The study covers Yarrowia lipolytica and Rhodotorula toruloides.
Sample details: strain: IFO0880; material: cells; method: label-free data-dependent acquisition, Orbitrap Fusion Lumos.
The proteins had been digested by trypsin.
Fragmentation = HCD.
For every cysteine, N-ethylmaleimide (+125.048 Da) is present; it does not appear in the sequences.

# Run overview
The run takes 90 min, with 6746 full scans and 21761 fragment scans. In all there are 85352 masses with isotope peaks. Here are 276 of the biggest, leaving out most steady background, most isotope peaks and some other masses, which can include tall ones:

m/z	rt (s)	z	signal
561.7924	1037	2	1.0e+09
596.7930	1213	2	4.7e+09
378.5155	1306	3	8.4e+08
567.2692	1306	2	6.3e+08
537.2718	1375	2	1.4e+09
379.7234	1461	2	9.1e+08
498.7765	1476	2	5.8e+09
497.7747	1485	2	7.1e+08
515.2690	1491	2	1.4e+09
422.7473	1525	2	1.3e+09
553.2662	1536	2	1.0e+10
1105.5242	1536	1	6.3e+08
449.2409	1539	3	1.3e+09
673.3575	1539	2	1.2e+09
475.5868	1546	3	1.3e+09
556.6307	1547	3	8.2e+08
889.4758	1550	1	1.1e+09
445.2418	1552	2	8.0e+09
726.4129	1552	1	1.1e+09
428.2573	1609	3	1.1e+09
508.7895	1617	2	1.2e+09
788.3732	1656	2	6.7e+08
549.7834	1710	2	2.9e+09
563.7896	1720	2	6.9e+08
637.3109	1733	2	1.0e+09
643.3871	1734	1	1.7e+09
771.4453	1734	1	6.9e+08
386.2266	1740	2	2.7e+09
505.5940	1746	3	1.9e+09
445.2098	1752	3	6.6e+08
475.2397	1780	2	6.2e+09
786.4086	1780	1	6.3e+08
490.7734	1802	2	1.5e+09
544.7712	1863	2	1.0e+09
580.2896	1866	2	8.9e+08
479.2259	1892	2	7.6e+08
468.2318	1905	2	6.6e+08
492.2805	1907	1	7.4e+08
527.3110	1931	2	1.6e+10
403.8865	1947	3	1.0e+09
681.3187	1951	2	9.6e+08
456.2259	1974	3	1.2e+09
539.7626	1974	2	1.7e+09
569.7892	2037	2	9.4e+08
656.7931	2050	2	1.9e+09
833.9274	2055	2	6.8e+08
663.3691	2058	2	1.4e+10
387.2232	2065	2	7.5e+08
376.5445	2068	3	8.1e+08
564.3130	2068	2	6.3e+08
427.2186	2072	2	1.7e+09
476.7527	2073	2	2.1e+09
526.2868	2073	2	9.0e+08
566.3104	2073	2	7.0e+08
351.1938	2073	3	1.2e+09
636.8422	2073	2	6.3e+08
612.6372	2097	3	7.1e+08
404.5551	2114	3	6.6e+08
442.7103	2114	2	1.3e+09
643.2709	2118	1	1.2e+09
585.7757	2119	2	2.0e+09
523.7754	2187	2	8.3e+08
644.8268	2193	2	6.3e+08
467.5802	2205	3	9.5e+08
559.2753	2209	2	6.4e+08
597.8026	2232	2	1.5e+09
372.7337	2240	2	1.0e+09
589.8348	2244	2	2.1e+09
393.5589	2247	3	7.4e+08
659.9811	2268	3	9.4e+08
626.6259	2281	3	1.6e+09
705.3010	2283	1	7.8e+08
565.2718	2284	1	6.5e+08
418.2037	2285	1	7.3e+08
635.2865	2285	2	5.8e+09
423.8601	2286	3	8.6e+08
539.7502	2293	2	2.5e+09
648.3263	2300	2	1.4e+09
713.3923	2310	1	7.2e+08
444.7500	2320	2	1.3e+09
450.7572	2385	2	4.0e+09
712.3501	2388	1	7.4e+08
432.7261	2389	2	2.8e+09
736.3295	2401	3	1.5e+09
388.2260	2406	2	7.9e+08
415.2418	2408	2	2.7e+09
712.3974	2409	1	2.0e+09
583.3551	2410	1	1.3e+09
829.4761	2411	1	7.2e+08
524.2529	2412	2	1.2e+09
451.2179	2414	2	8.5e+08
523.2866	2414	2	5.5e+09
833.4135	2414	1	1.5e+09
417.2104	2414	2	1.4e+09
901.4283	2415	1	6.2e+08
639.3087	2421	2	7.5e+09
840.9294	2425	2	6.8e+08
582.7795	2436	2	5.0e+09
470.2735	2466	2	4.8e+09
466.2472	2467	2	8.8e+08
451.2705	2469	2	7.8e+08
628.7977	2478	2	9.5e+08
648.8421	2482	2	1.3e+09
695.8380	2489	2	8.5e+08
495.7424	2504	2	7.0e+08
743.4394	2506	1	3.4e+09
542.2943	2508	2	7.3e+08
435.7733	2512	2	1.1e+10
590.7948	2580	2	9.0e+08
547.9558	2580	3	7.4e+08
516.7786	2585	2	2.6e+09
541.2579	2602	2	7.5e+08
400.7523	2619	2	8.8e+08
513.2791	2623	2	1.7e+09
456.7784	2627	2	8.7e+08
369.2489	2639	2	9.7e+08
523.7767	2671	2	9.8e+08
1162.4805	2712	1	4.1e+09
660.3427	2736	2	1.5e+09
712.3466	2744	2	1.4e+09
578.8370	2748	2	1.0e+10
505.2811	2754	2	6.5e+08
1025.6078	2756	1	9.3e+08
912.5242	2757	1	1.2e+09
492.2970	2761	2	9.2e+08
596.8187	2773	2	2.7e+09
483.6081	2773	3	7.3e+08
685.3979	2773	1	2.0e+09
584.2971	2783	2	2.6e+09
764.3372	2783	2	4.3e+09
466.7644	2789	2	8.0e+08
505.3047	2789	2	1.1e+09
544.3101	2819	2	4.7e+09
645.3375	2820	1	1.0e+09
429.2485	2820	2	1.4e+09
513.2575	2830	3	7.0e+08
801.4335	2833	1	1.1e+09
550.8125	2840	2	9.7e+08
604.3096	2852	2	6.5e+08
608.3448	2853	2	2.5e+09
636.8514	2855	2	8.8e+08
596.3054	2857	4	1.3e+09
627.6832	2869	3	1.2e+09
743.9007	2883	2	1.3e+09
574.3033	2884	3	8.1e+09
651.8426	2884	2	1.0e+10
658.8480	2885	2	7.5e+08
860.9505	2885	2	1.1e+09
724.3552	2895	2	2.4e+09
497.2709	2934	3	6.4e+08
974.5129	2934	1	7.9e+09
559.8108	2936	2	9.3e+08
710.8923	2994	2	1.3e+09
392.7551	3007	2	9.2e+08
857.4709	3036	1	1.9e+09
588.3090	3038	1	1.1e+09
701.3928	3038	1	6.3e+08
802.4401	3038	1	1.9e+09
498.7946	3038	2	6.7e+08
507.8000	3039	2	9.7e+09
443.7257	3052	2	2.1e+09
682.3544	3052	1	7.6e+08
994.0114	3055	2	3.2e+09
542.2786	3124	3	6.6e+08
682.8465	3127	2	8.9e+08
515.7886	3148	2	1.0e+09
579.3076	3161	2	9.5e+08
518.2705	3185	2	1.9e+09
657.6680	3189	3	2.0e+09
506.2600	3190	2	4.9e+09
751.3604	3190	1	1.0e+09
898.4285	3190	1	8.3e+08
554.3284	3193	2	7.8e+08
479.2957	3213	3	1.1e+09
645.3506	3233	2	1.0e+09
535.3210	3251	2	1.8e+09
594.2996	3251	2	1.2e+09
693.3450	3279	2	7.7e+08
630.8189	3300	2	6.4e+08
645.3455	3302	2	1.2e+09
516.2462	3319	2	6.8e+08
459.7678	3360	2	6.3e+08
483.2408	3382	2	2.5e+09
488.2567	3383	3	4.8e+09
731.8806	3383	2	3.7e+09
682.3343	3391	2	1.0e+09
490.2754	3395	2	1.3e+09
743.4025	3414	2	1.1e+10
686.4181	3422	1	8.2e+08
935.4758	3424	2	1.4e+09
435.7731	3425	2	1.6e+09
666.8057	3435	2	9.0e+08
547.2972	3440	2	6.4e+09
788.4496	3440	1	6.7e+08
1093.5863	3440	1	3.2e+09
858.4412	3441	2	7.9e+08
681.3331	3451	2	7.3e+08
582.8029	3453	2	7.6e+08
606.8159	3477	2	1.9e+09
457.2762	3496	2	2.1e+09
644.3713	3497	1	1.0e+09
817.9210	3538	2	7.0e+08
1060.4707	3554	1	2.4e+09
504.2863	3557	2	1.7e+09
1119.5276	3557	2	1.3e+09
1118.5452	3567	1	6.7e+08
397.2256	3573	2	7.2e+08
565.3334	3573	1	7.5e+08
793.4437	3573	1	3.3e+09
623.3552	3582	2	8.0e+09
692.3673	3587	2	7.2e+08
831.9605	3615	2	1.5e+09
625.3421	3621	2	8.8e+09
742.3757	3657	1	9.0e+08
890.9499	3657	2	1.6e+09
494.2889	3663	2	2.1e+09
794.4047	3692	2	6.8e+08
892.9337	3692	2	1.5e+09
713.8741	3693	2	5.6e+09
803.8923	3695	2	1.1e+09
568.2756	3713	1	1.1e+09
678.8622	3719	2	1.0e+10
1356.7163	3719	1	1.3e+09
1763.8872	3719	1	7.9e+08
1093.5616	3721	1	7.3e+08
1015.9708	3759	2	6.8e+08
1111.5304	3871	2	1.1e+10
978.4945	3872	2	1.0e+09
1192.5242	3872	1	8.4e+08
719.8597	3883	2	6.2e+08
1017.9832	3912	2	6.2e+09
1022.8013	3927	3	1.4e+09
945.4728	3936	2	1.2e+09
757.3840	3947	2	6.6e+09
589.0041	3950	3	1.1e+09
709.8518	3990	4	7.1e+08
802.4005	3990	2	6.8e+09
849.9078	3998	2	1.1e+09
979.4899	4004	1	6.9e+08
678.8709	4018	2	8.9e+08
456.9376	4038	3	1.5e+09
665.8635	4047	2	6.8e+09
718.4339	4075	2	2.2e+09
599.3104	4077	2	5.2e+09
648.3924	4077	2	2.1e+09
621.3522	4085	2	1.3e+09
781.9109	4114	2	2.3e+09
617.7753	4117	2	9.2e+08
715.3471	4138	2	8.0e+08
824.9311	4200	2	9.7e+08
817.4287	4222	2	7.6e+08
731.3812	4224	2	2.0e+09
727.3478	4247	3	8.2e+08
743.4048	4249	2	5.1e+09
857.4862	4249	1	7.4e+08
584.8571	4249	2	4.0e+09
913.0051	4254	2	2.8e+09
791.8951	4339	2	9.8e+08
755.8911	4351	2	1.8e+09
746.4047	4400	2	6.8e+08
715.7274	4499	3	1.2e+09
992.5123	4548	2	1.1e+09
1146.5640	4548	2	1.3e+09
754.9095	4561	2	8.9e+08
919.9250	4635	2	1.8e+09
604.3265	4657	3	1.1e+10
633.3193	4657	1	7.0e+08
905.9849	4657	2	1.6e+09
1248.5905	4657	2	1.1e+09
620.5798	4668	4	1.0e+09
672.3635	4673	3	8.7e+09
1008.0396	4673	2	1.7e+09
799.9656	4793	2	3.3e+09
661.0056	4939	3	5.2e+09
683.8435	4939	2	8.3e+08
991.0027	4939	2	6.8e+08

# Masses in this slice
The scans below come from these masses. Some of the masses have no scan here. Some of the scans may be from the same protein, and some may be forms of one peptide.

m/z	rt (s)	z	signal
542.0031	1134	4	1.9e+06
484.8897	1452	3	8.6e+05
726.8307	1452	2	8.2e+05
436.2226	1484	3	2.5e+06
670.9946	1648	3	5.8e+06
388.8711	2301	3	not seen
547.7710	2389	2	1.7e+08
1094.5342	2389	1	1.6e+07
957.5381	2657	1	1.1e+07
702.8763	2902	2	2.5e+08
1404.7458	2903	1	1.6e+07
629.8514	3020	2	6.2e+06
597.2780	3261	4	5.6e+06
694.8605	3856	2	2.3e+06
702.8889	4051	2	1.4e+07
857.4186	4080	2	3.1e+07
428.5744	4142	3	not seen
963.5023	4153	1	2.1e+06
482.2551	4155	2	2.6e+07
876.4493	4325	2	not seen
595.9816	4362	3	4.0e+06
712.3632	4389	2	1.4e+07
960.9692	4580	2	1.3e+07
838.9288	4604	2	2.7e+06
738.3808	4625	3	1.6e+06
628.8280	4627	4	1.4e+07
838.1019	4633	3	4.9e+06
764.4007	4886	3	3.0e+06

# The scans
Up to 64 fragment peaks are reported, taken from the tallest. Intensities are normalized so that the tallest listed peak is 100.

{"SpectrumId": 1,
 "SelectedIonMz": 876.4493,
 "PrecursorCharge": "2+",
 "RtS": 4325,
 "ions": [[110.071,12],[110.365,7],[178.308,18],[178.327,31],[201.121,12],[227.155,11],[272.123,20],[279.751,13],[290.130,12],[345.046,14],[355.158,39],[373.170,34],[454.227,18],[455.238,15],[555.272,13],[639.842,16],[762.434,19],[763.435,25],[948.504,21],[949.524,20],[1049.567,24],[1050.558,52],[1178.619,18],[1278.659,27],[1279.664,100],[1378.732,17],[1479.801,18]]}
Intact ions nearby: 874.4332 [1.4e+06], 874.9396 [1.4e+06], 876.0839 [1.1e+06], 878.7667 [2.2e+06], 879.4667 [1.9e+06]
Identified fragments: no ion series assigned
Candidate: no peptide assigned

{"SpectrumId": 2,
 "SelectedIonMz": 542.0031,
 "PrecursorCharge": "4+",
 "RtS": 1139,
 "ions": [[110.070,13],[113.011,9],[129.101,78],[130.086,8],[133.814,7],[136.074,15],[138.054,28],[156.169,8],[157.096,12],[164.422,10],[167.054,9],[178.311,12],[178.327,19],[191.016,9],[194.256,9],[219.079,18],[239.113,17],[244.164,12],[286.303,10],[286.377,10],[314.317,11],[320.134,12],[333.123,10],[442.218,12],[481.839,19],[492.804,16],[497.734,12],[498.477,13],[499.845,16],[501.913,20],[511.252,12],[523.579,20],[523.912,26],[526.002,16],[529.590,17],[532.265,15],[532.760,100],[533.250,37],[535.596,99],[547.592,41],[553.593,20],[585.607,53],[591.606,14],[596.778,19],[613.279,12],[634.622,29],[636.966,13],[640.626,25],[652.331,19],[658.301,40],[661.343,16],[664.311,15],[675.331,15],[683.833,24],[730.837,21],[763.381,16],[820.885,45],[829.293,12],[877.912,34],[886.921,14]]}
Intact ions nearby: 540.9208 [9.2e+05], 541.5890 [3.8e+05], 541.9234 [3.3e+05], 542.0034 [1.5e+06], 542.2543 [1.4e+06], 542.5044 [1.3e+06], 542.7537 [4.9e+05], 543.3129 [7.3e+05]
Identified fragments: no ion series assigned
Candidate: unassigned

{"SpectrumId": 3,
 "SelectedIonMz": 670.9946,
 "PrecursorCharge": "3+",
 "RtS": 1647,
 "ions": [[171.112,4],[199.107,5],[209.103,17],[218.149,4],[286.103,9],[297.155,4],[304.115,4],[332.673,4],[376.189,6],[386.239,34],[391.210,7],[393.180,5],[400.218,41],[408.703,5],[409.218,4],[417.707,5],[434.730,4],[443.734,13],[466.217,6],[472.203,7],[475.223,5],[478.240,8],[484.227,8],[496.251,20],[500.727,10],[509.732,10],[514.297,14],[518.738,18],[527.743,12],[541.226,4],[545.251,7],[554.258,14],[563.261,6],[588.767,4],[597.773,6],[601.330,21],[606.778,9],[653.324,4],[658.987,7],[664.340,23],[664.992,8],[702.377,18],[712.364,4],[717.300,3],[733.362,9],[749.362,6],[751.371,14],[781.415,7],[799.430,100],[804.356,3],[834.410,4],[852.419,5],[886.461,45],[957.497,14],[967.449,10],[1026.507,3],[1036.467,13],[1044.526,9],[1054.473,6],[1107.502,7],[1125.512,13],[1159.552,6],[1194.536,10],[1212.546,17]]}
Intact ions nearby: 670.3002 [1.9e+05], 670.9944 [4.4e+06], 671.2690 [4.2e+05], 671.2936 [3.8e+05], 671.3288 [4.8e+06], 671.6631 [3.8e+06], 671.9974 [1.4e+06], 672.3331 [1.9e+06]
Identified fragments: y(2) +AK 218.149 | y(4) +PA 386.239 | y(6) +GA 514.297 | y(7) +S 601.330 | y(8) +T 702.377 | y(9) +P 799.430 | y(9)^2 400.218 | y(10) +S 886.461 | y(10)^2 443.734 | y(11) +A 957.497 | y(12) +S 1044.526 | y(13) +D 1159.552 | b(2) +AH 209.103 | b(4) +SL 409.218 | b(5) +S 496.251 | b(6)^2 +P 297.155 | b(7) +A 664.340 | b(7)^2 332.673 | b(8) +S 751.371 | b(8)^2 376.189 | b(9) +T 852.419 | b(10) +D 967.449 | b(10)^2 484.227 | b(11) +S 1054.473 | b(11)^2 527.743 | b(12) +A 1125.512 | b(12)^2 563.261 | b(13) +S 1212.546 | b(13)^2 606.778 | y(9)-18 781.415 | y(10)-18^2 434.730 | y(17)-18^2 749.362 | b(4)-18 391.210 | b(5)-18 478.240 | b(8)-18 733.362 | b(9)-18 834.410 | b(9)-18^2 417.707 | b(10)-18^2 475.223 | b(11)-18 1036.467 | b(11)-18^2 518.738 | b(12)-18 1107.502 | b(12)-18^2 554.258 | b(13)-18 1194.536 | b(13)-18^2 597.773 | precursor-18^3 664.992 | int PT-28 171.112 | int PT 199.107 | int STD-18 286.103 | int STD 304.115 | int PASTD 472.203
Candidate: AHSLSPASTDSASPTSGAPAAK [99%]
Protein: BY PROTMAP: gi|472583952|gb|EMS21568.1| C6 transcription factor [Rhodosporidium toruloides NP11] gi|647400409|emb|CDR45832.1| RHTO0S11e05336g1_1 [Rhodosporidium toruloides] (FGENESH: predicted gene_3.208, A0A0K3CFC7)

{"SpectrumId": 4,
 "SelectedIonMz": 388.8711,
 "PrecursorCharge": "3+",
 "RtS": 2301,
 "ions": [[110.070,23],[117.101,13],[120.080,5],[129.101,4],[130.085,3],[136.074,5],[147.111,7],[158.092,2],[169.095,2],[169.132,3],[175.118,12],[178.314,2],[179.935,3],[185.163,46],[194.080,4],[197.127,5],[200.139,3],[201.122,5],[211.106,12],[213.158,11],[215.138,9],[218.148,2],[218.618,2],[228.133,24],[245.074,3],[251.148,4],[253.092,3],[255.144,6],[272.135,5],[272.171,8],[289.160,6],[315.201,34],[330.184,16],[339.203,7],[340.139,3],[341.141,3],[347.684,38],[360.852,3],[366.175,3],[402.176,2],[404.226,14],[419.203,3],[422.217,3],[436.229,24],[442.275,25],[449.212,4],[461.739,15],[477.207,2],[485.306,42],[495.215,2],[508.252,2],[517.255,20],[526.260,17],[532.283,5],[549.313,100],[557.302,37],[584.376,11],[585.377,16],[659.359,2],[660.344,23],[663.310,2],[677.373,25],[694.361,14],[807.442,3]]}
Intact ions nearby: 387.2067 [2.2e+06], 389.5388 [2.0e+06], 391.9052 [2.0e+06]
Identified fragments: y(1) +R 175.118 | y(2) +P 272.171 | y(4) +GL 442.275 | y(5) +D 557.302 | y(6) +H 694.361 | y(6)^2 347.684 | y(7) +L 807.442 | y(7)^2 404.226 | y(8)^2 +D 461.739 | y(9)^2 +E 526.260 | y(1)-17 158.092 | y(2)-17 255.144 | y(9)-18^2 517.255 | a(2) 215.138 | int DLH 366.175 | int EDLH 495.215 | imm H 110.070
Candidate: LEDLHDGLPR [99%]
Protein: Proteophosphoglycan ppg4 (FGENESH: predicted gene_5.406, A0A0K3CEM5)

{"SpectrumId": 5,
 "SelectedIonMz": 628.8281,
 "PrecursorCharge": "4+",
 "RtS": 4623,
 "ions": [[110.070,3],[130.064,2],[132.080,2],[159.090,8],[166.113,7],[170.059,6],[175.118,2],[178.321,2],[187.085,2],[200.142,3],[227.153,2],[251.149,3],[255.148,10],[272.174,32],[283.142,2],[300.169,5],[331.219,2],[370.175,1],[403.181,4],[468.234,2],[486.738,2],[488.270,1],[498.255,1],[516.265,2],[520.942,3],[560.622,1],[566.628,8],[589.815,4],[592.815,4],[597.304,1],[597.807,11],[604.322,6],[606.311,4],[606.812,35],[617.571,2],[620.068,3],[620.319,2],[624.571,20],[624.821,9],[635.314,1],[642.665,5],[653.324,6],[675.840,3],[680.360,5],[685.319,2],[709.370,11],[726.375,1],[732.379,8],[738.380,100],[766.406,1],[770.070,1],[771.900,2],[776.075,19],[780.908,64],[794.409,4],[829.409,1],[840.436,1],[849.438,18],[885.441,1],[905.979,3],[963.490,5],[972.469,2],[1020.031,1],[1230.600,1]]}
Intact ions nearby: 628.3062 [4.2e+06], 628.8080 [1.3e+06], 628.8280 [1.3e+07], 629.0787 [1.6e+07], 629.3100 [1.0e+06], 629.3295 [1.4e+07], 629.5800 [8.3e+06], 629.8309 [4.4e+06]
Identified fragments: y(1) +R 175.118 | y(2) +R 331.219 | y(2)^2 166.113 | y(10)^2 589.815 | y(12)^2 +GD 675.840 | y(13)^2 +L 732.379 | y(14)^2 +P 780.908 | y(14)^3 520.942 | y(15)^2 +H 849.438 | y(15)^3 566.628 | y(16)^2 +I 905.979 | y(16)^3 604.322 | y(17)^2 +D 963.490 | y(17)^3 642.665 | y(18)^2 +L 1020.031 | y(18)^3 680.360 | y(19)^3 +S 709.370 | y(20)^3 +S 738.380 | y(21)^3 +I 776.075 | b(2) +WI 300.169 | y(14)-18^2 771.900 | y(15)-18^2 840.436 | b(9)-18^2 516.265 | a(2) 272.174 | precursor-17^4 624.571 | int IH 251.149 | int SSLD 403.181 | imm H 110.070 | imm W 159.090 | precursor-17^4 M+1 624.821
Candidate: WISSLDIHPLGDNVLVGSYDRR [99%]
Protein: Ribosome biogenesis protein ERB1 (ERB1, A0A511KB76)

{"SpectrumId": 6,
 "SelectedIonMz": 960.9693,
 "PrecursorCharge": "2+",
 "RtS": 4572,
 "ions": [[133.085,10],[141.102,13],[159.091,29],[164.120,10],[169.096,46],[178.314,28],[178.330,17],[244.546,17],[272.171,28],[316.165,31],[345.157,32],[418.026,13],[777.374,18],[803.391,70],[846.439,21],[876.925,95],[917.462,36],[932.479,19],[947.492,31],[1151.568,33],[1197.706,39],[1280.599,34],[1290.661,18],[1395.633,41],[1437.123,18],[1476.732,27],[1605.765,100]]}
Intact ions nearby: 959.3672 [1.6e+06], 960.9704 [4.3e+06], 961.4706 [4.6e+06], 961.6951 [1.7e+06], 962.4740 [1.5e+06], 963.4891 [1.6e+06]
Identified fragments: y(2) +PR 272.171 | y(8) 846.439 | y(9) +A 917.462 | y(11) +SF 1151.568 | y(12) +E 1280.599 | y(13) +D 1395.633 | y(15) +PL 1605.765 | y(15)^2 803.391 | y(16)^2 +F 876.925 | b(2) +PA 169.096 | b(3) +F 316.165 | a(2) 141.102
Candidate: PAFPLDESFASTDSALPR [90%]
Protein: Proteophosphoglycan ppg4 (FGENESH: predicted gene_5.406, A0A0K3CEM5)

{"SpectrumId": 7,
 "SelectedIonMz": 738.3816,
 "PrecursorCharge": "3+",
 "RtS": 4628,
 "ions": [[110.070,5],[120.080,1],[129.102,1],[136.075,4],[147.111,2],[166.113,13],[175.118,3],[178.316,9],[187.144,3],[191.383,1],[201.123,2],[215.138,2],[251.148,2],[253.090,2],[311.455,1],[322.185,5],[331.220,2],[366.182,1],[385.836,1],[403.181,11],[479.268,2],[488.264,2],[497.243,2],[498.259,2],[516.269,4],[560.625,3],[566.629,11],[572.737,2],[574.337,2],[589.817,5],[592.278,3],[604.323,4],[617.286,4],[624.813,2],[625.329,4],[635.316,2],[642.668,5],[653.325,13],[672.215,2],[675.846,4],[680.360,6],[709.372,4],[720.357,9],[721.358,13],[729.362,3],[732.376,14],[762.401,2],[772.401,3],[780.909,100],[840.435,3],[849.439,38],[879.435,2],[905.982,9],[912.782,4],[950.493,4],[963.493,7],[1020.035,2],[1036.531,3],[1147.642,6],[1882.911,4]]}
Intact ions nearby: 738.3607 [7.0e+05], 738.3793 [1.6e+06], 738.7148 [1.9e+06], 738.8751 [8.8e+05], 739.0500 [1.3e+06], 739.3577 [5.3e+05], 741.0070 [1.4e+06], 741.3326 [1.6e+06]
Relative to scan 5, this peptide measures about 299.16 Da lighter. Shared peaks include that scan's y(14)^2, y(15)^2, y(16)^2, y(17)^2, y(17)^3, y(18)^2, y(18)^3 and y(19)^3.
Identified fragments: y(1) +R 175.118 | y(2) +R 331.220 | y(2)^2 166.113 | y(10)^2 589.817 | y(12)^2 +GD 675.846 | y(13)^2 +L 732.376 | y(14)^2 +P 780.909 | y(15)^2 +H 849.439 | y(16)^2 +I 905.982 | y(17)^2 +D 963.493 | y(17)^3 642.668 | y(18)^2 +L 1020.035 | y(18)^3 680.360 | y(19)^3 +S 709.372 | b(4) 403.181 | b(5) +I 516.269 | b(6) +H 653.325 | b(12)^2 624.813 | b(18) 1882.911 | y(4)-17 592.278 | y(14)-17^2 772.401 | y(15)-18^2 840.435 | b(5)-18 498.259 | b(6)-18 635.316 | a(6) 625.329 | int SL 201.123 | int IH 251.148 | imm H 110.070 | imm Y 136.075
Candidate: SSLDIHPLGDNVLVGSYDRR [99%]
Protein: Ribosome biogenesis protein ERB1 (ERB1, A0A511KB76)

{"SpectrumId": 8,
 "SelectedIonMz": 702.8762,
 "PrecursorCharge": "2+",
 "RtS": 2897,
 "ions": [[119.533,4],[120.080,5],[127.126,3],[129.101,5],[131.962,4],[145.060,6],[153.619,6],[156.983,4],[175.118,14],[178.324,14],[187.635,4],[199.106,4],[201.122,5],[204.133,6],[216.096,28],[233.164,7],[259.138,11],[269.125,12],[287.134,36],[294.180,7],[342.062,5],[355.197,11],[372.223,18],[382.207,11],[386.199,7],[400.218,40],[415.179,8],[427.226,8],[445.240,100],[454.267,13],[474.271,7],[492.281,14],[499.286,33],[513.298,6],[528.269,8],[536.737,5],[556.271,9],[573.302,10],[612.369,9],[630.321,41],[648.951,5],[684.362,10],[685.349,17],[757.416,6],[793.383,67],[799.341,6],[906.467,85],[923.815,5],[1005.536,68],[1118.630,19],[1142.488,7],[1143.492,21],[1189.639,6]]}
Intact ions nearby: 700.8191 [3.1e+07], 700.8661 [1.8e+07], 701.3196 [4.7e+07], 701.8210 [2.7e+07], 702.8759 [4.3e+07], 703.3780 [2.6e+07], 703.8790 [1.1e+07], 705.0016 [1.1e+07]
Identified fragments: y(2) +GK 204.133 | y(5) +PGS 445.240 | y(6) +Q 573.302 | y(7) +G 630.321 | y(8) +Y 793.383 | y(9) +I 906.467 | y(10) +V 1005.536 | y(11) +L 1118.630 | y(12) +A 1189.639 | b(2) +SG 145.060 | b(3) +A 216.096 | b(4) +A 287.134 | b(5) +L 400.218 | b(6) +V 499.286 | b(7) +I 612.369 | y(1)-18 129.101 | y(5)-18 427.226 | y(6)-17 556.271 | b(4)-18 269.125 | b(5)-18 382.207 | b(8)-18 757.416 | a(4) 259.138 | a(5) 372.223
Candidate: SGAALVIYGQPGSGK [99%]
Protein: Proteophosphoglycan ppg4 (FGENESH: predicted gene_5.406, A0A0K3CEM5)

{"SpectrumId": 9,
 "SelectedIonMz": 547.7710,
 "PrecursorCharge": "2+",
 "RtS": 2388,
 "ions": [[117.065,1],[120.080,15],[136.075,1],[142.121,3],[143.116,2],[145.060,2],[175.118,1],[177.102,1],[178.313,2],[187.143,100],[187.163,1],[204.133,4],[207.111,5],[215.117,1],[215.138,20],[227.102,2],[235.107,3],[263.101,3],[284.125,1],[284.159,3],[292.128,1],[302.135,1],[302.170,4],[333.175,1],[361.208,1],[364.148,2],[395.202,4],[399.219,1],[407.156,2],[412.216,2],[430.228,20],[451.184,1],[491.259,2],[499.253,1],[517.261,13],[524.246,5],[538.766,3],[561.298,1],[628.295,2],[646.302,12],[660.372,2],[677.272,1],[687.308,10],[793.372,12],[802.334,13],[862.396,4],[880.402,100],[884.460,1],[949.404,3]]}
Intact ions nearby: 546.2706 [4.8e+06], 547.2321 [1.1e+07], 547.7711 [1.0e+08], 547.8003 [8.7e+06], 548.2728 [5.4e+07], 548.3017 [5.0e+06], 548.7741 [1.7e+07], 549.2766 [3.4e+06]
Identified fragments: y(2) +GK 204.133 | y(3) +E 333.175 | y(4) +P 430.228 | y(5) +S 517.261 | y(6) +E 646.302 | y(7) +F 793.372 | y(8) +S 880.402 | b(2) +TI 215.138 | b(3) +S 302.170 | y(4)-18 412.216 | y(5)-18 499.253 | y(6)-18 628.295 | y(8)-18 862.396 | b(3)-18 284.159 | a(2) 187.143 | precursor-18^2 538.766 | int SF-28 207.111 | int PE 227.102 | int SF 235.107 | int PEG 284.125 | int SFE 364.148 | int SFES 451.184 | imm F 120.080
Candidate: TISFESPEGK [99%]
Protein: Malate synthase (RHTO0S_01e05138g, A0A061AK45)

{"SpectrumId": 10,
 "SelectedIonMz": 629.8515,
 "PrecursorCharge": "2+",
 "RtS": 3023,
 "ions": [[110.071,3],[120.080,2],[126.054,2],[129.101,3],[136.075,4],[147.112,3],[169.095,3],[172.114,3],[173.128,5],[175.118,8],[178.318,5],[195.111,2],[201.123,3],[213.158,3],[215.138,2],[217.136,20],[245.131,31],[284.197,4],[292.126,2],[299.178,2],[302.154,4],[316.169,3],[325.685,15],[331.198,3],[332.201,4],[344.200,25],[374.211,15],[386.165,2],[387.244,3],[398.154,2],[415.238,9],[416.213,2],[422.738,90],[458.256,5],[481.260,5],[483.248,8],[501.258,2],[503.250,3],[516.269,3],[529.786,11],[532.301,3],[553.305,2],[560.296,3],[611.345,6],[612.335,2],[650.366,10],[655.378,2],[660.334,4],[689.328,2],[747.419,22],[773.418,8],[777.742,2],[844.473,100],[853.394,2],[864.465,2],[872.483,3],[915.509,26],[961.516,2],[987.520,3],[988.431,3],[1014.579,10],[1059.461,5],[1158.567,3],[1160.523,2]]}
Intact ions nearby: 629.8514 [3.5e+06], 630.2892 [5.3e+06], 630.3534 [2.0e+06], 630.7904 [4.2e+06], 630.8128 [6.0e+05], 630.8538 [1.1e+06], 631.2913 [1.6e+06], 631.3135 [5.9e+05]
Identified fragments: y(1) +R 175.118 | y(5) 553.305 | y(6) +P 650.366 | y(6)^2 325.685 | y(7) +P 747.419 | y(7)^2 374.211 | y(8) +P 844.473 | y(8)^2 422.738 | y(9) +A 915.509 | y(9)^2 458.256 | y(10) +V 1014.579 | b(2) +ML 245.131 | b(3) +V 344.200 | b(4) +A 415.238 | b(10) 987.520 | b(9)-18 872.483 | a(2) 217.136 | a(4) 387.244 | int AP 169.095 | int PP 195.111 | int LV 213.158 | int LVA 284.197
Candidate: MLVAPPPPSPPR [99%]
Protein: BY PROTMAP: gi|472581879|gb|EMS19594.1| checkpoint serine/threonine-protein kinase [Rhodosporidium toruloides NP11] gi|647402867|emb|CDR49069.1| RHTO0S22e02476g1_1 [Rhodosporidium toruloides] (FGENESH: predicted gene_15.116, A0A0K3CMT0)

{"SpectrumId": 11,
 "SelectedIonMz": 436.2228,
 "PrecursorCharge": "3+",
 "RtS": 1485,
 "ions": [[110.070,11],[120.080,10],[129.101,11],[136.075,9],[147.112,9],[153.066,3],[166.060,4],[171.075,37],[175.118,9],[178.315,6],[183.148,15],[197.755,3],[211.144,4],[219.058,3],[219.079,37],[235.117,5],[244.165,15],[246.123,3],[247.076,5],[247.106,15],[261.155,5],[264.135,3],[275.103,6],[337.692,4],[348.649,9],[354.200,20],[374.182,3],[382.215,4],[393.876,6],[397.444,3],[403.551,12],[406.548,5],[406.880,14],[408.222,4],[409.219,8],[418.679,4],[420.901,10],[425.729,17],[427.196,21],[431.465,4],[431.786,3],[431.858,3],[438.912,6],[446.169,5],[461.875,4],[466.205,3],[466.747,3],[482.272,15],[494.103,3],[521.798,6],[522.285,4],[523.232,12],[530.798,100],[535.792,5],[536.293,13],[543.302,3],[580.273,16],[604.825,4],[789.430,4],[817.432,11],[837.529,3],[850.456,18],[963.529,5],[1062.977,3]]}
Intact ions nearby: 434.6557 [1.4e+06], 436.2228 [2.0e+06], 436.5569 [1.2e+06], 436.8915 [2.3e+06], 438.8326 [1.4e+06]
Identified fragments: y(1) +K 147.112 | y(2) +P 244.165 | y(6)^2 382.215 | y(7) +S 850.456 | y(7)^2 425.729 | y(8) +L 963.529 | y(8)^2 482.272 | y(9)^2 +P 530.798 | y(9)^3 354.200 | b(2) +DM 247.076 | y(1)-18 129.101 | y(9)-18^2 521.798 | y(9)-17^2 522.285 | a(2) 219.079 | imm H 110.070
Candidate: DMPLSHRPEPK [99%]
Protein: Ribosome biogenesis protein ERB1 (ERB1, A0A511KB76)

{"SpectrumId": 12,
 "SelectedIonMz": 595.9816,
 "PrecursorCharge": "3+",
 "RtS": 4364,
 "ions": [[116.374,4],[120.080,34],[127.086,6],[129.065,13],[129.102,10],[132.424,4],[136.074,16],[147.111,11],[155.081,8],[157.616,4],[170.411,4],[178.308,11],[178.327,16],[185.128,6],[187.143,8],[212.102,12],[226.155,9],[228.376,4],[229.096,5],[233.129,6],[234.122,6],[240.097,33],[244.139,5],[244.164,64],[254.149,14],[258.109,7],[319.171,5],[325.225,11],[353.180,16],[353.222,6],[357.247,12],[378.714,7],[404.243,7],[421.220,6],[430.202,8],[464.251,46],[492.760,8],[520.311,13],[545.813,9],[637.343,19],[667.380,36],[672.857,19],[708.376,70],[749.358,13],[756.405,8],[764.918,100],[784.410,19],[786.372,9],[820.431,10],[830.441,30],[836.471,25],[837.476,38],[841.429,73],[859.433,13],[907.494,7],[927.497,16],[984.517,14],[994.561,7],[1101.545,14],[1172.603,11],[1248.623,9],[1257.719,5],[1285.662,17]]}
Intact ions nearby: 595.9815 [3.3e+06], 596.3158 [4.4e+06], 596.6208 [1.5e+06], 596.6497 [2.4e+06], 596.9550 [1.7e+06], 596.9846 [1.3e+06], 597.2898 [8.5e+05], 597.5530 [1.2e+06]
Identified fragments: y(1) +K 147.111 | y(2) +P 244.164 | y(3) +L 357.247 | y(4) +Y 520.311 | y(5) +F 667.380 | y(6) +Y 830.441 | y(7) +P 927.497 | y(7)^2 464.251 | y(8) +G 984.517 | y(8)^2 492.760 | y(11)^2 +RGF 672.857 | y(12)^2 +A 708.376 | y(13)^2 +L 764.918 | b(2) +EQ 258.109 | b(8) 859.433 | y(1)-18 129.102 | y(2)-18 226.155 | y(13)-17^2 756.405 | b(2)-18 240.097 | b(3)-18 353.180 | b(6)-18 637.343 | b(6)-18^2 319.171 | b(7)-18 784.410 | b(8)-18 841.429 | b(8)-18^2 421.220 | b(10)-18 1101.545 | b(11)-18 1248.623 | int GP-28 127.086 | int GP 155.081 | int LA 185.128 | imm F 120.080 | imm Y 136.074
Candidate: EQLARGFGPYFYLPK [99%]
Protein: Malate synthase (RHTO0S_01e05138g, A0A061AK45)

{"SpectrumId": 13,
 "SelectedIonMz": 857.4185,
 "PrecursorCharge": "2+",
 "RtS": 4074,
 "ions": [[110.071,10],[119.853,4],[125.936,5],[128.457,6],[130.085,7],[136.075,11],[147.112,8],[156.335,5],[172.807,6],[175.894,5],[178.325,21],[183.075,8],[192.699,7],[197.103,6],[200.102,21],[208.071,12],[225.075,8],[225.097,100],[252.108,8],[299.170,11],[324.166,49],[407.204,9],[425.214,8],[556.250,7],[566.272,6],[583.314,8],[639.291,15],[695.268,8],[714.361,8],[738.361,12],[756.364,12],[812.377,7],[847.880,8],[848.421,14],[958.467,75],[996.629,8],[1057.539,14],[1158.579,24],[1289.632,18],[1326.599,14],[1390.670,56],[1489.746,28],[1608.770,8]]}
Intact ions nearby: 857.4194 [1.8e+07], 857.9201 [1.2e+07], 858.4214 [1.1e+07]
Identified fragments: y(1) +K 147.112 | y(5) 583.314 | y(6) +M 714.361 | y(8) +PF 958.467 | y(9) +V 1057.539 | y(10) +T 1158.579 | y(11) +M 1289.632 | y(12) +T 1390.670 | y(13) +V 1489.746 | b(2) +SH 225.097 | b(3) +V 324.166 | b(4) +T 425.214 | b(5) +M 556.250 | b(7) +TV 756.364 | b(10)^2 +PFM 566.272 | y(1)-17 130.085 | y(14)-18 1608.770 | b(4)-18 407.204 | b(6)-18 639.291 | b(7)-18 738.361 | a(2) 197.103 | precursor-18^2 848.421 | imm H 110.071 | imm Y 136.075
Candidate: SHVTMTVPFMSSYVK [99%]
Protein: Malate synthase (RHTO0S_01e05138g, A0A061AK45)

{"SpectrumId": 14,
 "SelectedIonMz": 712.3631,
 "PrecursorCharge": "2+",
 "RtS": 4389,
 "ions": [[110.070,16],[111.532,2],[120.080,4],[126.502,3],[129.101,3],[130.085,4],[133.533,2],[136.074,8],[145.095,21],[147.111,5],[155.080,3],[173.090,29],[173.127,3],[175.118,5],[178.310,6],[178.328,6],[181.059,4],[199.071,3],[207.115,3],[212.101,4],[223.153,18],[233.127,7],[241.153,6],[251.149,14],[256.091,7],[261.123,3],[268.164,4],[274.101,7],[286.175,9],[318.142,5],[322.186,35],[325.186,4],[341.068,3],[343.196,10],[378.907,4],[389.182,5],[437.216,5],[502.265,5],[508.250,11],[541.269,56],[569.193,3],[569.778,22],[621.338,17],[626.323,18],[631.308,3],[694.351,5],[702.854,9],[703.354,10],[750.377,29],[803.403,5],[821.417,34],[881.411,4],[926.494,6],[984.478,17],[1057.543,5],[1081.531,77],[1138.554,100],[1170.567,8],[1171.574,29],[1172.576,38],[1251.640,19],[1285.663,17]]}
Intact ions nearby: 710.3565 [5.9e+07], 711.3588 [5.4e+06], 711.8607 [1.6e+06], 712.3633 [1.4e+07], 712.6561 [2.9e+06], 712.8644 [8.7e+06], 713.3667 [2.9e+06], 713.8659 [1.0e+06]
Identified fragments: y(1) +R 175.118 | y(2) +F 322.186 | y(3) +D 437.216 | y(4) +A 508.250 | y(5) +L 621.338 | y(6) +E 750.377 | y(7) +A 821.417 | y(8) +Y 984.478 | y(9) +P 1081.531 | y(9)^2 541.269 | y(10) +G 1138.554 | y(10)^2 569.778 | y(11) +L 1251.640 | y(11)^2 626.323 | b(2) +TA 173.090 | b(3) +L 286.175 | b(4) +G 343.196 | b(8) 803.403 | b(2)-18 155.080 | b(3)-18 268.164 | b(4)-18 325.186 | a(2) 145.095 | precursor-18^2 703.354 | int PY-28 233.127 | int PY 261.123 | int GPY 318.142 | int GPYA 389.182 | imm F 120.080 | imm Y 136.074
Candidate: TALGPYAELADFR [99%]
Protein: Proteophosphoglycan ppg4 (FGENESH: predicted gene_5.406, A0A0K3CEM5)

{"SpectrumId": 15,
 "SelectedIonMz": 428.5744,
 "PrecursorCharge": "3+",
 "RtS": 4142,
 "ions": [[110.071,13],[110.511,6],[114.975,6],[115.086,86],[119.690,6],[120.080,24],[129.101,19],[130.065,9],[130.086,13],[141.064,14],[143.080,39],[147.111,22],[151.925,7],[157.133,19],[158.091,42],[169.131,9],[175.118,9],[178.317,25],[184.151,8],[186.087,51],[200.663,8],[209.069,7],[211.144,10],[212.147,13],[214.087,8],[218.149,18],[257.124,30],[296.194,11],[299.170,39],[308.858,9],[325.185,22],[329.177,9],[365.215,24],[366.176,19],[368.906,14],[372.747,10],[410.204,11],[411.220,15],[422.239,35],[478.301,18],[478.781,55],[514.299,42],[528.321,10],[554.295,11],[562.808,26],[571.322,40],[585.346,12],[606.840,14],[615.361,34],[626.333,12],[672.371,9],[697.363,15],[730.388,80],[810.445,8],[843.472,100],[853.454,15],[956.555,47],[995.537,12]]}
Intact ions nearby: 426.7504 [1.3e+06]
Identified fragments: y(1) +K 147.111 | y(2) +A 218.149 | y(3) +F 365.215 | y(4) +L 478.301 | y(5) +H 615.361 | y(6) +D 730.388 | y(7) +L 843.472 | y(7)^2 422.239 | y(8) +L 956.555 | y(8)^2 478.781 | y(9)^2 +A 514.299 | y(10)^2 +N 571.322 | y(11)^2 +A 606.840 | b(2) +AA 143.080 | b(3) +N 257.124 | y(1)-18 129.101 | y(1)-17 130.086 | y(10)-17^2 562.808 | a(2) 115.086 | int AN-28 158.091 | int AN 186.087 | int NAL 299.170 | int LDH 366.176 | imm H 110.071 | imm F 120.080
Candidate: AANALLDHLFAK [99%]
Protein: BY PROTMAP: gi|472581879|gb|EMS19594.1| checkpoint serine/threonine-protein kinase [Rhodosporidium toruloides NP11] gi|647402867|emb|CDR49069.1| RHTO0S22e02476g1_1 [Rhodosporidium toruloides] (FGENESH: predicted gene_15.116, A0A0K3CMT0)

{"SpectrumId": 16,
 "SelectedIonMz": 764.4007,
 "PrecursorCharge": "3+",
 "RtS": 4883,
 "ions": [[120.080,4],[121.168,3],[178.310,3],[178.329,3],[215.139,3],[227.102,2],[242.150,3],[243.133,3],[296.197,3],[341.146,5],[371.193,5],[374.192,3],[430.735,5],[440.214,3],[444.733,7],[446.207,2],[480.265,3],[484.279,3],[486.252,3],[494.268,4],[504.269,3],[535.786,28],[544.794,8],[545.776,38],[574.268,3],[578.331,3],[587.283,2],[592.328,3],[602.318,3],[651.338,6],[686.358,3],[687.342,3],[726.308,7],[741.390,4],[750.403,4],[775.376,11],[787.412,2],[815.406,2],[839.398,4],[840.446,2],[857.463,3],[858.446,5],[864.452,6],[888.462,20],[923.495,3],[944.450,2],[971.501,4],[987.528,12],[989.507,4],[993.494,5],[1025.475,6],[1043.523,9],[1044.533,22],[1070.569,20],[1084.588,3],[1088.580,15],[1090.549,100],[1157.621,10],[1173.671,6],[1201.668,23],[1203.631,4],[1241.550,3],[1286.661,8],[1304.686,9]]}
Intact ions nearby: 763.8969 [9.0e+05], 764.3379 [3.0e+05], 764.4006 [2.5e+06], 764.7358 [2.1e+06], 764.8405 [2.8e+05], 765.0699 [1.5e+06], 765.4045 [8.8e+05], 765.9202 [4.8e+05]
Identified fragments: y(4) 504.269 | y(5) +F 651.338 | y(6) +V 750.403 | y(7) +N 864.452 | y(8) +E 993.494 | y(9) +P 1090.549 | y(9)^2 545.776 | y(10) +L 1203.631 | y(10)^2 602.318 | y(11) +T 1304.686 | b(7) 775.376 | b(8) +I 888.462 | b(8)^2 444.733 | b(9) +V 987.528 | b(9)^2 494.268 | b(10) +T 1088.580 | b(10)^2 544.794 | b(11) +L 1201.668 | y(4)-18 486.252 | y(11)-18 1286.661 | b(10)-18 1070.569 | b(10)-18^2 535.786 | b(11)-18^2 592.328 | a(11) 1173.671 | int TL 215.139 | int PE 227.102 | int EI 243.133 | int PEN 341.146 | int PENV 440.214 | int PENVF 587.283 | int PENVFV 686.358 | imm F 120.080
Candidate: FGGDREIIVTLPENVFVEEK [99%]
Protein: BY PROTMAP: gi|472584437|gb|EMS22031.1| vacuolar import and degradation protein [Rhodosporidium toruloides NP11] (FGENESH: predicted gene_17.169, A0A0K3CSF1)

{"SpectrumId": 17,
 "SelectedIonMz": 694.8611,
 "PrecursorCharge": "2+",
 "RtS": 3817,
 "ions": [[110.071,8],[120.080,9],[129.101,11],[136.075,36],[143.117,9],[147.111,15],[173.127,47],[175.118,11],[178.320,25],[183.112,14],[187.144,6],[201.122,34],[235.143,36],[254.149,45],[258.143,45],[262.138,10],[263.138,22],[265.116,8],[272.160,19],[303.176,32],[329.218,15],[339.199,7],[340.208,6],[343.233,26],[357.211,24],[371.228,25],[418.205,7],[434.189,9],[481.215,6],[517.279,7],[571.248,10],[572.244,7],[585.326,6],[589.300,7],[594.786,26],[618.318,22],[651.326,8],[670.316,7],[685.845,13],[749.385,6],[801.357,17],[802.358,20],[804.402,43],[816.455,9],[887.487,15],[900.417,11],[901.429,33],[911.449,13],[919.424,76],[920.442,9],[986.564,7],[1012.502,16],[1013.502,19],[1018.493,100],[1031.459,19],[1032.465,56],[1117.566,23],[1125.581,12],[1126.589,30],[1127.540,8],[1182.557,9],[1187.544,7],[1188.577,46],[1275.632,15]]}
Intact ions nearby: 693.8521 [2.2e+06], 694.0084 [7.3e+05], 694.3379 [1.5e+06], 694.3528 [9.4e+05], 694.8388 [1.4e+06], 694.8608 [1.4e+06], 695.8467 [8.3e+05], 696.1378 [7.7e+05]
Identified fragments: y(1) +R 175.118 | y(2) +Q 303.176 | y(3) +D 418.205 | y(4) +V 517.279 | y(5) +T 618.318 | y(6) +W 804.402 | y(7) +D 919.424 | y(8) +V 1018.493 | y(9) +V 1117.566 | y(11) +SA 1275.632 | b(2) +IS 201.122 | b(3) +A 272.160 | b(4) +V 371.228 | b(6) +VD 585.326 | y(7)-18 901.429 | b(2)-18 183.112 | b(3)-18 254.149 | a(2) 173.127 | a(4) 343.233 | precursor-18^2 685.845
Candidate: ISAVVDWTVDQR [99%]
Protein: Proteophosphoglycan ppg4 (FGENESH: predicted gene_5.406, A0A0K3CEM5)
Another precursor seems to contribute: SLGVMVMVHGDDK (2+, m/z 694.34): y(1) 147.111 | b(3) 258.143 | y(2) 262.138 | b(4) 357.211 | y(4) 434.189 | y(5) 571.248 | y(6) 670.316 | y(7) 801.357 | y(8) 900.417 | y(9) 1031.459

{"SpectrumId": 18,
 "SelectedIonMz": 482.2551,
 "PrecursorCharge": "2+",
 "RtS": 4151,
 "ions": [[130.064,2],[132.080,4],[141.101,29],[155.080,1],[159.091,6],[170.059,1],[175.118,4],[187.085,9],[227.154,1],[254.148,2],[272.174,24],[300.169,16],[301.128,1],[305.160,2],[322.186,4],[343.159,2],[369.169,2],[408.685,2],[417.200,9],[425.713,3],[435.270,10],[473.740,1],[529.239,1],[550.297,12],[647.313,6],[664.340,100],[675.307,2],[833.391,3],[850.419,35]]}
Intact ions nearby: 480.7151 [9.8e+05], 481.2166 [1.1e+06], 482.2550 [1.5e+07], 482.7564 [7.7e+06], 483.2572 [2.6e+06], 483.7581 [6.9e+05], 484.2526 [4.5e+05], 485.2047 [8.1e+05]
Identified fragments: y(1) +R 175.118 | y(2) +F 322.186 | y(3) +I 435.270 | y(4) +D 550.297 | y(5) +N 664.340 | y(6) +W 850.419 | y(6)^2 425.713 | b(2) +LW 300.169 | b(4) +ND 529.239 | y(2)-17 305.160 | y(5)-17 647.313 | y(6)-17 833.391 | y(6)-17^2 417.200 | a(2) 272.174 | precursor-17^2 473.740 | int WN 301.128 | int NDI 343.159 | imm W 159.091
Candidate: LWNDIFR [99%]
Protein: Malate synthase (RHTO0S_01e05138g, A0A061AK45)

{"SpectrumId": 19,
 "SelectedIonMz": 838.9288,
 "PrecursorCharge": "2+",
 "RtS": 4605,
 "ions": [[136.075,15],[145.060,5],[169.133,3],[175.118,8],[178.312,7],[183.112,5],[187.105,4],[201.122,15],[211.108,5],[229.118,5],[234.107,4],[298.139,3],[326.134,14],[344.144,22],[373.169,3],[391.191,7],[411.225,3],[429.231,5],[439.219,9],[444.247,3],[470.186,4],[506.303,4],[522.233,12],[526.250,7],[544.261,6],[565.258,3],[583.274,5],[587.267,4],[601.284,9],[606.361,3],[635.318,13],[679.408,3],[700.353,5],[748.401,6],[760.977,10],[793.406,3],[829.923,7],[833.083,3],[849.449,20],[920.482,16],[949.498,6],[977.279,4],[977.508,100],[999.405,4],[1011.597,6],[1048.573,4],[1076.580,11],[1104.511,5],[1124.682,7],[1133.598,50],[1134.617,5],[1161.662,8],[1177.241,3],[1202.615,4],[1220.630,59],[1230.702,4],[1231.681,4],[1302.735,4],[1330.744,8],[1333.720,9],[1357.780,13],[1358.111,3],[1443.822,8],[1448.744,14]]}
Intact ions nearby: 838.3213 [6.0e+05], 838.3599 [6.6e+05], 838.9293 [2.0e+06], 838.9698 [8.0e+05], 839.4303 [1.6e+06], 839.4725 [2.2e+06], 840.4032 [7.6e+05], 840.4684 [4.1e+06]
Identified fragments: y(1) +R 175.118 | y(3) +TD 391.191 | y(4) +M 522.233 | y(5) +I 635.318 | y(6) +I 748.401 | y(7) +T 849.449 | y(8) +A 920.482 | y(9) +G 977.508 | y(10) +V 1076.580 | y(11) +G 1133.598 | y(12) +S 1220.630 | y(13) +L 1333.720 | y(14) +D 1448.744 | b(2) +EV 229.118 | b(3) +D 344.144 | b(5) +LS 544.261 | b(6) +G 601.284 | b(7) +V 700.353 | y(12)-18 1202.615 | b(2)-18 211.108 | b(3)-18 326.134 | b(4)-18 439.219 | b(5)-18 526.250 | b(6)-18 583.274 | a(2) 201.122 | precursor-18^2 829.923 | int SG 145.060 | int DLSG 373.169
Candidate: EVDLSGVGATIIMTDR [99%]
Protein: BY PROTMAP: gi|472583952|gb|EMS21568.1| C6 transcription factor [Rhodosporidium toruloides NP11] gi|647400409|emb|CDR45832.1| RHTO0S11e05336g1_1 [Rhodosporidium toruloides] (FGENESH: predicted gene_3.208, A0A0K3CFC7)

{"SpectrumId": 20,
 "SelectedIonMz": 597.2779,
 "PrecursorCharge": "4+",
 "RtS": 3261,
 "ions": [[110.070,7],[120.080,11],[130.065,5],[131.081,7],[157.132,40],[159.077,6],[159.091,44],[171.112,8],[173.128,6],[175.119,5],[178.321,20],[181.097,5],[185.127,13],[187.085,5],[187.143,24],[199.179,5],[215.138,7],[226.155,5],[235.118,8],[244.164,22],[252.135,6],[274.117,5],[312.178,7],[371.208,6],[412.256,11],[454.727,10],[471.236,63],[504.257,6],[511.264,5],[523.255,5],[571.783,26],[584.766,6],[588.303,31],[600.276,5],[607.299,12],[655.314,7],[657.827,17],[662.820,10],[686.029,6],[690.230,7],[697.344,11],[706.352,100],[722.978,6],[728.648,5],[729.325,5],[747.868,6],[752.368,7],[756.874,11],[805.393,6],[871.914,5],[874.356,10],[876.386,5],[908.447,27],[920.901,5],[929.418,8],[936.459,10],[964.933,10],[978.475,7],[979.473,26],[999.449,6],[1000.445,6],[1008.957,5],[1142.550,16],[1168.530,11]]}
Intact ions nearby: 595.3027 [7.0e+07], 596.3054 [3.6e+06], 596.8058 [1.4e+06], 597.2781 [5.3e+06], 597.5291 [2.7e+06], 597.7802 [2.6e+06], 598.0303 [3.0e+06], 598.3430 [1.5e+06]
Identified fragments: y(2) +PK 244.164 | y(4) +PA 412.256 | y(8) 908.447 | y(8)^2 454.727 | y(9)^2 +H 523.255 | y(10) +P 1142.550 | y(10)^2 571.783 | y(11)^2 +A 607.299 | y(12)^2 +T 657.827 | y(13)^2 +P 706.352 | y(13)^3 471.236 | y(14)^2 +T 756.874 | y(16)^2 +DD 871.914 | y(17)^2 +D 929.418 | y(18)^2 +A 964.933 | b(2) +AL 185.127 | b(3) +W 371.208 | b(8) 874.356 | y(2)-18 226.155 | y(13)-18^2 697.344 | y(14)-18^2 747.868 | y(15)-18^2 805.393 | y(17)-17^2 920.901 | y(19)-18^2 999.449 | b(5)-18 511.264 | a(2) 157.132 | int SA-28 131.081 | int SA 159.077 | int PH 235.118 | int WS 274.117 | int PTAPH 504.257 | imm H 110.070 | imm W 159.091
Candidate: ALWSADDDTPTAPHPMHMPAPK [99%]
Protein: Ribosome biogenesis protein ERB1 (ERB1, A0A511KB76)

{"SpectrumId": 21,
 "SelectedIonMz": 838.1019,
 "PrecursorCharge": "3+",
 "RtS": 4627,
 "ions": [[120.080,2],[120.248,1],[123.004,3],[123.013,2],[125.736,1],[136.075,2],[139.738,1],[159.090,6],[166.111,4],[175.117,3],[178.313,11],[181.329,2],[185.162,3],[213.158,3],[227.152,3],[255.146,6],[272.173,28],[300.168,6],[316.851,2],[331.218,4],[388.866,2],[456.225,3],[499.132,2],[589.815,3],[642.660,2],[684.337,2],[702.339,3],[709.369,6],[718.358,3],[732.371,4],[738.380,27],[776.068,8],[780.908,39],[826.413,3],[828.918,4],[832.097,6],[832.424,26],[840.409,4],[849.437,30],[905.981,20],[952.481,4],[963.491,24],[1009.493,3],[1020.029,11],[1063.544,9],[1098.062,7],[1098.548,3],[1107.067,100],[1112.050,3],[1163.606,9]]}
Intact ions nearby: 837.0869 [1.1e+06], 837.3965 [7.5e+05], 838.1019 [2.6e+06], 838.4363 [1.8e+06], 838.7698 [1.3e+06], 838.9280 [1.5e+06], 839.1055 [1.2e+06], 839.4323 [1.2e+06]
Same neutral mass as scan 5, at another charge and at about the same time. Recurring here: scan 5's y(14)^2, y(15)^2, y(16)^2, y(17)^2, y(18)^2, y(19)^3, y(20)^3 and y(21)^3.
Identified fragments: y(1) +R 175.117 | y(2) +R 331.218 | y(2)^2 166.111 | y(10)^2 589.815 | y(13)^2 +LGD 732.371 | y(14)^2 +P 780.908 | y(15)^2 +H 849.437 | y(16)^2 +I 905.981 | y(17)^2 +D 963.491 | y(18)^2 +L 1020.029 | y(19)^2 +S 1063.544 | y(19)^3 709.369 | y(20)^2 +S 1107.067 | y(20)^3 738.380 | y(21)^2 +I 1163.606 | y(21)^3 776.068 | b(2) +WI 300.168 | b(6) 702.339 | b(8) +IH 952.481 | y(20)-18^2 1098.062 | y(20)-17^2 1098.548 | b(4)-18 456.225 | b(6)-18 684.337 | a(2) 272.173 | precursor-18^3 832.097 | precursor-17^3 832.424 | int VL-28 185.162 | int VL 213.158 | imm Y 136.075 | imm W 159.090
Candidate: WISSLDIHPLGDNVLVGSYDRR [99%]
Protein: Ribosome biogenesis protein ERB1 (ERB1, A0A511KB76)

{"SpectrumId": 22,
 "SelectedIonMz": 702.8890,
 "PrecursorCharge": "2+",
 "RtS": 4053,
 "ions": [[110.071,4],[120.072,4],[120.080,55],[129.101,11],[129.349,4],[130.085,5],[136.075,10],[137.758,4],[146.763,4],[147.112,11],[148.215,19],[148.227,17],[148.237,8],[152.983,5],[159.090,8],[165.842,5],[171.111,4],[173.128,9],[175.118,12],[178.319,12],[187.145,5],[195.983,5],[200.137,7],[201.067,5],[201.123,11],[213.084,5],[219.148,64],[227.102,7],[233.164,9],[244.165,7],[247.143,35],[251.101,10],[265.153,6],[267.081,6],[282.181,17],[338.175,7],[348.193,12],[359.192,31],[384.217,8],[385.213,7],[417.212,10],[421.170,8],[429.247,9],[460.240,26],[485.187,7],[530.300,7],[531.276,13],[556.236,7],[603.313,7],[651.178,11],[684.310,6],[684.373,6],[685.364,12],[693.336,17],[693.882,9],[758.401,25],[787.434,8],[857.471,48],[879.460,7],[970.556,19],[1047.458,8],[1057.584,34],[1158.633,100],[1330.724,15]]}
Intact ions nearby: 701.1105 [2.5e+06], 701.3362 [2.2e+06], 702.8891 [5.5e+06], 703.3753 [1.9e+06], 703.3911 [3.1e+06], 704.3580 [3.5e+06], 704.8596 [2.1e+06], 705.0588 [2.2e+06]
Identified fragments: y(1) +K 147.112 | y(3) +PD 359.192 | y(4) +T 460.240 | y(5) +A 531.276 | y(7) +NI 758.401 | y(8) +V 857.471 | y(9) +I 970.556 | y(10) +S 1057.584 | y(11) +T 1158.633 | b(2) +FV 247.143 | b(3) +T 348.193 | y(1)-18 129.101 | y(1)-17 130.085 | b(4)-18 417.212 | b(5)-18 530.300 | a(2) 219.148 | precursor-18^2 693.882 | int VT-28 173.128 | int VT 201.123 | imm F 120.080
Candidate: FVTSIVNIATPDK [99%]
Protein: BY PROTMAP: gi|472584437|gb|EMS22031.1| vacuolar import and degradation protein [Rhodosporidium toruloides NP11] (FGENESH: predicted gene_17.169, A0A0K3CSF1)

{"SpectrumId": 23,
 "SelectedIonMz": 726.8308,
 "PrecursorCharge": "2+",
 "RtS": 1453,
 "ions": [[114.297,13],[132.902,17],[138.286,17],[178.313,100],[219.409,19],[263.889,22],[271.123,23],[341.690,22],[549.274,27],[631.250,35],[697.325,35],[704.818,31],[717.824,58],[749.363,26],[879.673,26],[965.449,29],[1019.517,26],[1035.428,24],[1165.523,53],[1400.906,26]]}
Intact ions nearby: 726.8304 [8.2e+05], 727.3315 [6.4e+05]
Identified fragments: y(7) 749.363 | y(9) +SE 965.449 | y(11) +AE 1165.523 | b(9) 1035.428 | b(2)-17 271.123 | precursor-18^2 717.824
Candidate: MRAESEAEMATAR [90%]
Protein: Nitric oxide synthase-interacting protein zinc-finger domain-containing protein (AAT19DRAFT_9221, A0A2T0AJG8)

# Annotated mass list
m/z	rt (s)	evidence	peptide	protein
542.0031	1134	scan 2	unassigned	-
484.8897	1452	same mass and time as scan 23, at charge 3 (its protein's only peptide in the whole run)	MRAESEAEMATAR	Nitric oxide synthase-interacting protein zinc-finger domain-containing protein (A0A2T0AJG8) (rests on one peptide)
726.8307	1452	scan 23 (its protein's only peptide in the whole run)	MRAESEAEMATAR	Nitric oxide synthase-interacting protein zinc-finger domain-containing protein (A0A2T0AJG8) (rests on one peptide)
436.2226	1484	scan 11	DMPLSHRPEPK	ERB1
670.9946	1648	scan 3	AHSLSPASTDSASPTSGAPAAK	BY PROTMAP: gi|472583952|gb|EMS21568.1| C6 transcription factor [Rhodosporidium toruloides NP11] gi|647400409|emb|CDR45832.1| RHTO0S11e05336g1_1 [Rhodosporidium toruloides] (A0A0K3CFC7)
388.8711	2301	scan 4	LEDLHDGLPR	Proteophosphoglycan ppg4 (A0A0K3CEM5)
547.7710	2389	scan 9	TISFESPEGK	Malate synthase (A0A061AK45)
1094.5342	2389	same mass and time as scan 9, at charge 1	TISFESPEGK	Malate synthase (A0A061AK45)
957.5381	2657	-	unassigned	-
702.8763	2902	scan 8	SGAALVIYGQPGSGK	Proteophosphoglycan ppg4 (A0A0K3CEM5)
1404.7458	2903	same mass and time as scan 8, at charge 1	SGAALVIYGQPGSGK	Proteophosphoglycan ppg4 (A0A0K3CEM5)
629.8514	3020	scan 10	MLVAPPPPSPPR	BY PROTMAP: gi|472581879|gb|EMS19594.1| checkpoint serine/threonine-protein kinase [Rhodosporidium toruloides NP11] gi|647402867|emb|CDR49069.1| RHTO0S22e02476g1_1 [Rhodosporidium toruloides] (A0A0K3CMT0)
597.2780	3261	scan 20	ALWSADDDTPTAPHPMHMPAPK	ERB1
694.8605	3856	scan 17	ISAVVDWTVDQR	Proteophosphoglycan ppg4 (A0A0K3CEM5)
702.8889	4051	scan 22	FVTSIVNIATPDK	BY PROTMAP: gi|472584437|gb|EMS22031.1| vacuolar import and degradation protein [Rhodosporidium toruloides NP11] (A0A0K3CSF1)
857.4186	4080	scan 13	SHVTMTVPFMSSYVK	Malate synthase (A0A061AK45)
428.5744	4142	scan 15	AANALLDHLFAK	BY PROTMAP: gi|472581879|gb|EMS19594.1| checkpoint serine/threonine-protein kinase [Rhodosporidium toruloides NP11] gi|647402867|emb|CDR49069.1| RHTO0S22e02476g1_1 [Rhodosporidium toruloides] (A0A0K3CMT0)
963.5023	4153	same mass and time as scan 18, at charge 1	LWNDIFR	Malate synthase (A0A061AK45)
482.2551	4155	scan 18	LWNDIFR	Malate synthase (A0A061AK45)
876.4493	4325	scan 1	unassigned	-
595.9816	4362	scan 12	EQLARGFGPYFYLPK	Malate synthase (A0A061AK45)
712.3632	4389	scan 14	TALGPYAELADFR	Proteophosphoglycan ppg4 (A0A0K3CEM5)
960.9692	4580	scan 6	PAFPLDESFASTDSALPR	Proteophosphoglycan ppg4 (A0A0K3CEM5)
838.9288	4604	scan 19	EVDLSGVGATIIMTDR	BY PROTMAP: gi|472583952|gb|EMS21568.1| C6 transcription factor [Rhodosporidium toruloides NP11] gi|647400409|emb|CDR45832.1| RHTO0S11e05336g1_1 [Rhodosporidium toruloides] (A0A0K3CFC7)
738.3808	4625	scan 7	SSLDIHPLGDNVLVGSYDRR	ERB1
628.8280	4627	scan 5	WISSLDIHPLGDNVLVGSYDRR	ERB1
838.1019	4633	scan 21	WISSLDIHPLGDNVLVGSYDRR	ERB1
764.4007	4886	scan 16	FGGDREIIVTLPENVFVEEK	BY PROTMAP: gi|472584437|gb|EMS22031.1| vacuolar import and degradation protein [Rhodosporidium toruloides NP11] (A0A0K3CSF1)

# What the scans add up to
- Scans 3 and 19: 2 peptides of BY PROTMAP: gi|472583952|gb|EMS21568.1| C6 transcription factor [Rhodosporidium toruloides NP11] gi|647400409|emb|CDR45832.1| RHTO0S11e05336g1_1 [Rhodosporidium toruloides] (FGENESH: predicted gene_3.208, A0A0K3CFC7). These scans cover residues 2-23 and 545-560 of its 663 residues.
- Scans 4, 6, 8, 14 and 17: 5 peptides of Proteophosphoglycan ppg4 (FGENESH: predicted gene_5.406, A0A0K3CEM5). These scans cover residues 113-124, 127-141, 389-398, 582-599 and 652-664 of its 730 residues.
- Scans 5, 7, 11, 20 and 21: 4 peptides of Ribosome biogenesis protein ERB1 (ERB1, A0A511KB76). These scans cover residues 333-343, 386-407 and 746-767 of its 871 residues.
- Scans 9, 12, 13 and 18: 4 peptides of Malate synthase (RHTO0S_01e05138g, A0A061AK45). These scans cover residues 150-159, 208-222, 231-237 and 306-320 of its 546 residues.
- Scans 10 and 15: 2 peptides of BY PROTMAP: gi|472581879|gb|EMS19594.1| checkpoint serine/threonine-protein kinase [Rhodosporidium toruloides NP11] gi|647402867|emb|CDR49069.1| RHTO0S22e02476g1_1 [Rhodosporidium toruloides] (FGENESH: predicted gene_15.116, A0A0K3CMT0). These scans cover residues 226-237 and 625-636 of its 1501 residues.
- Scans 16 and 22: 2 peptides of BY PROTMAP: gi|472584437|gb|EMS22031.1| vacuolar import and degradation protein [Rhodosporidium toruloides NP11] (FGENESH: predicted gene_17.169, A0A0K3CSF1). These scans cover residues 601-613 and 890-909 of its 927 residues.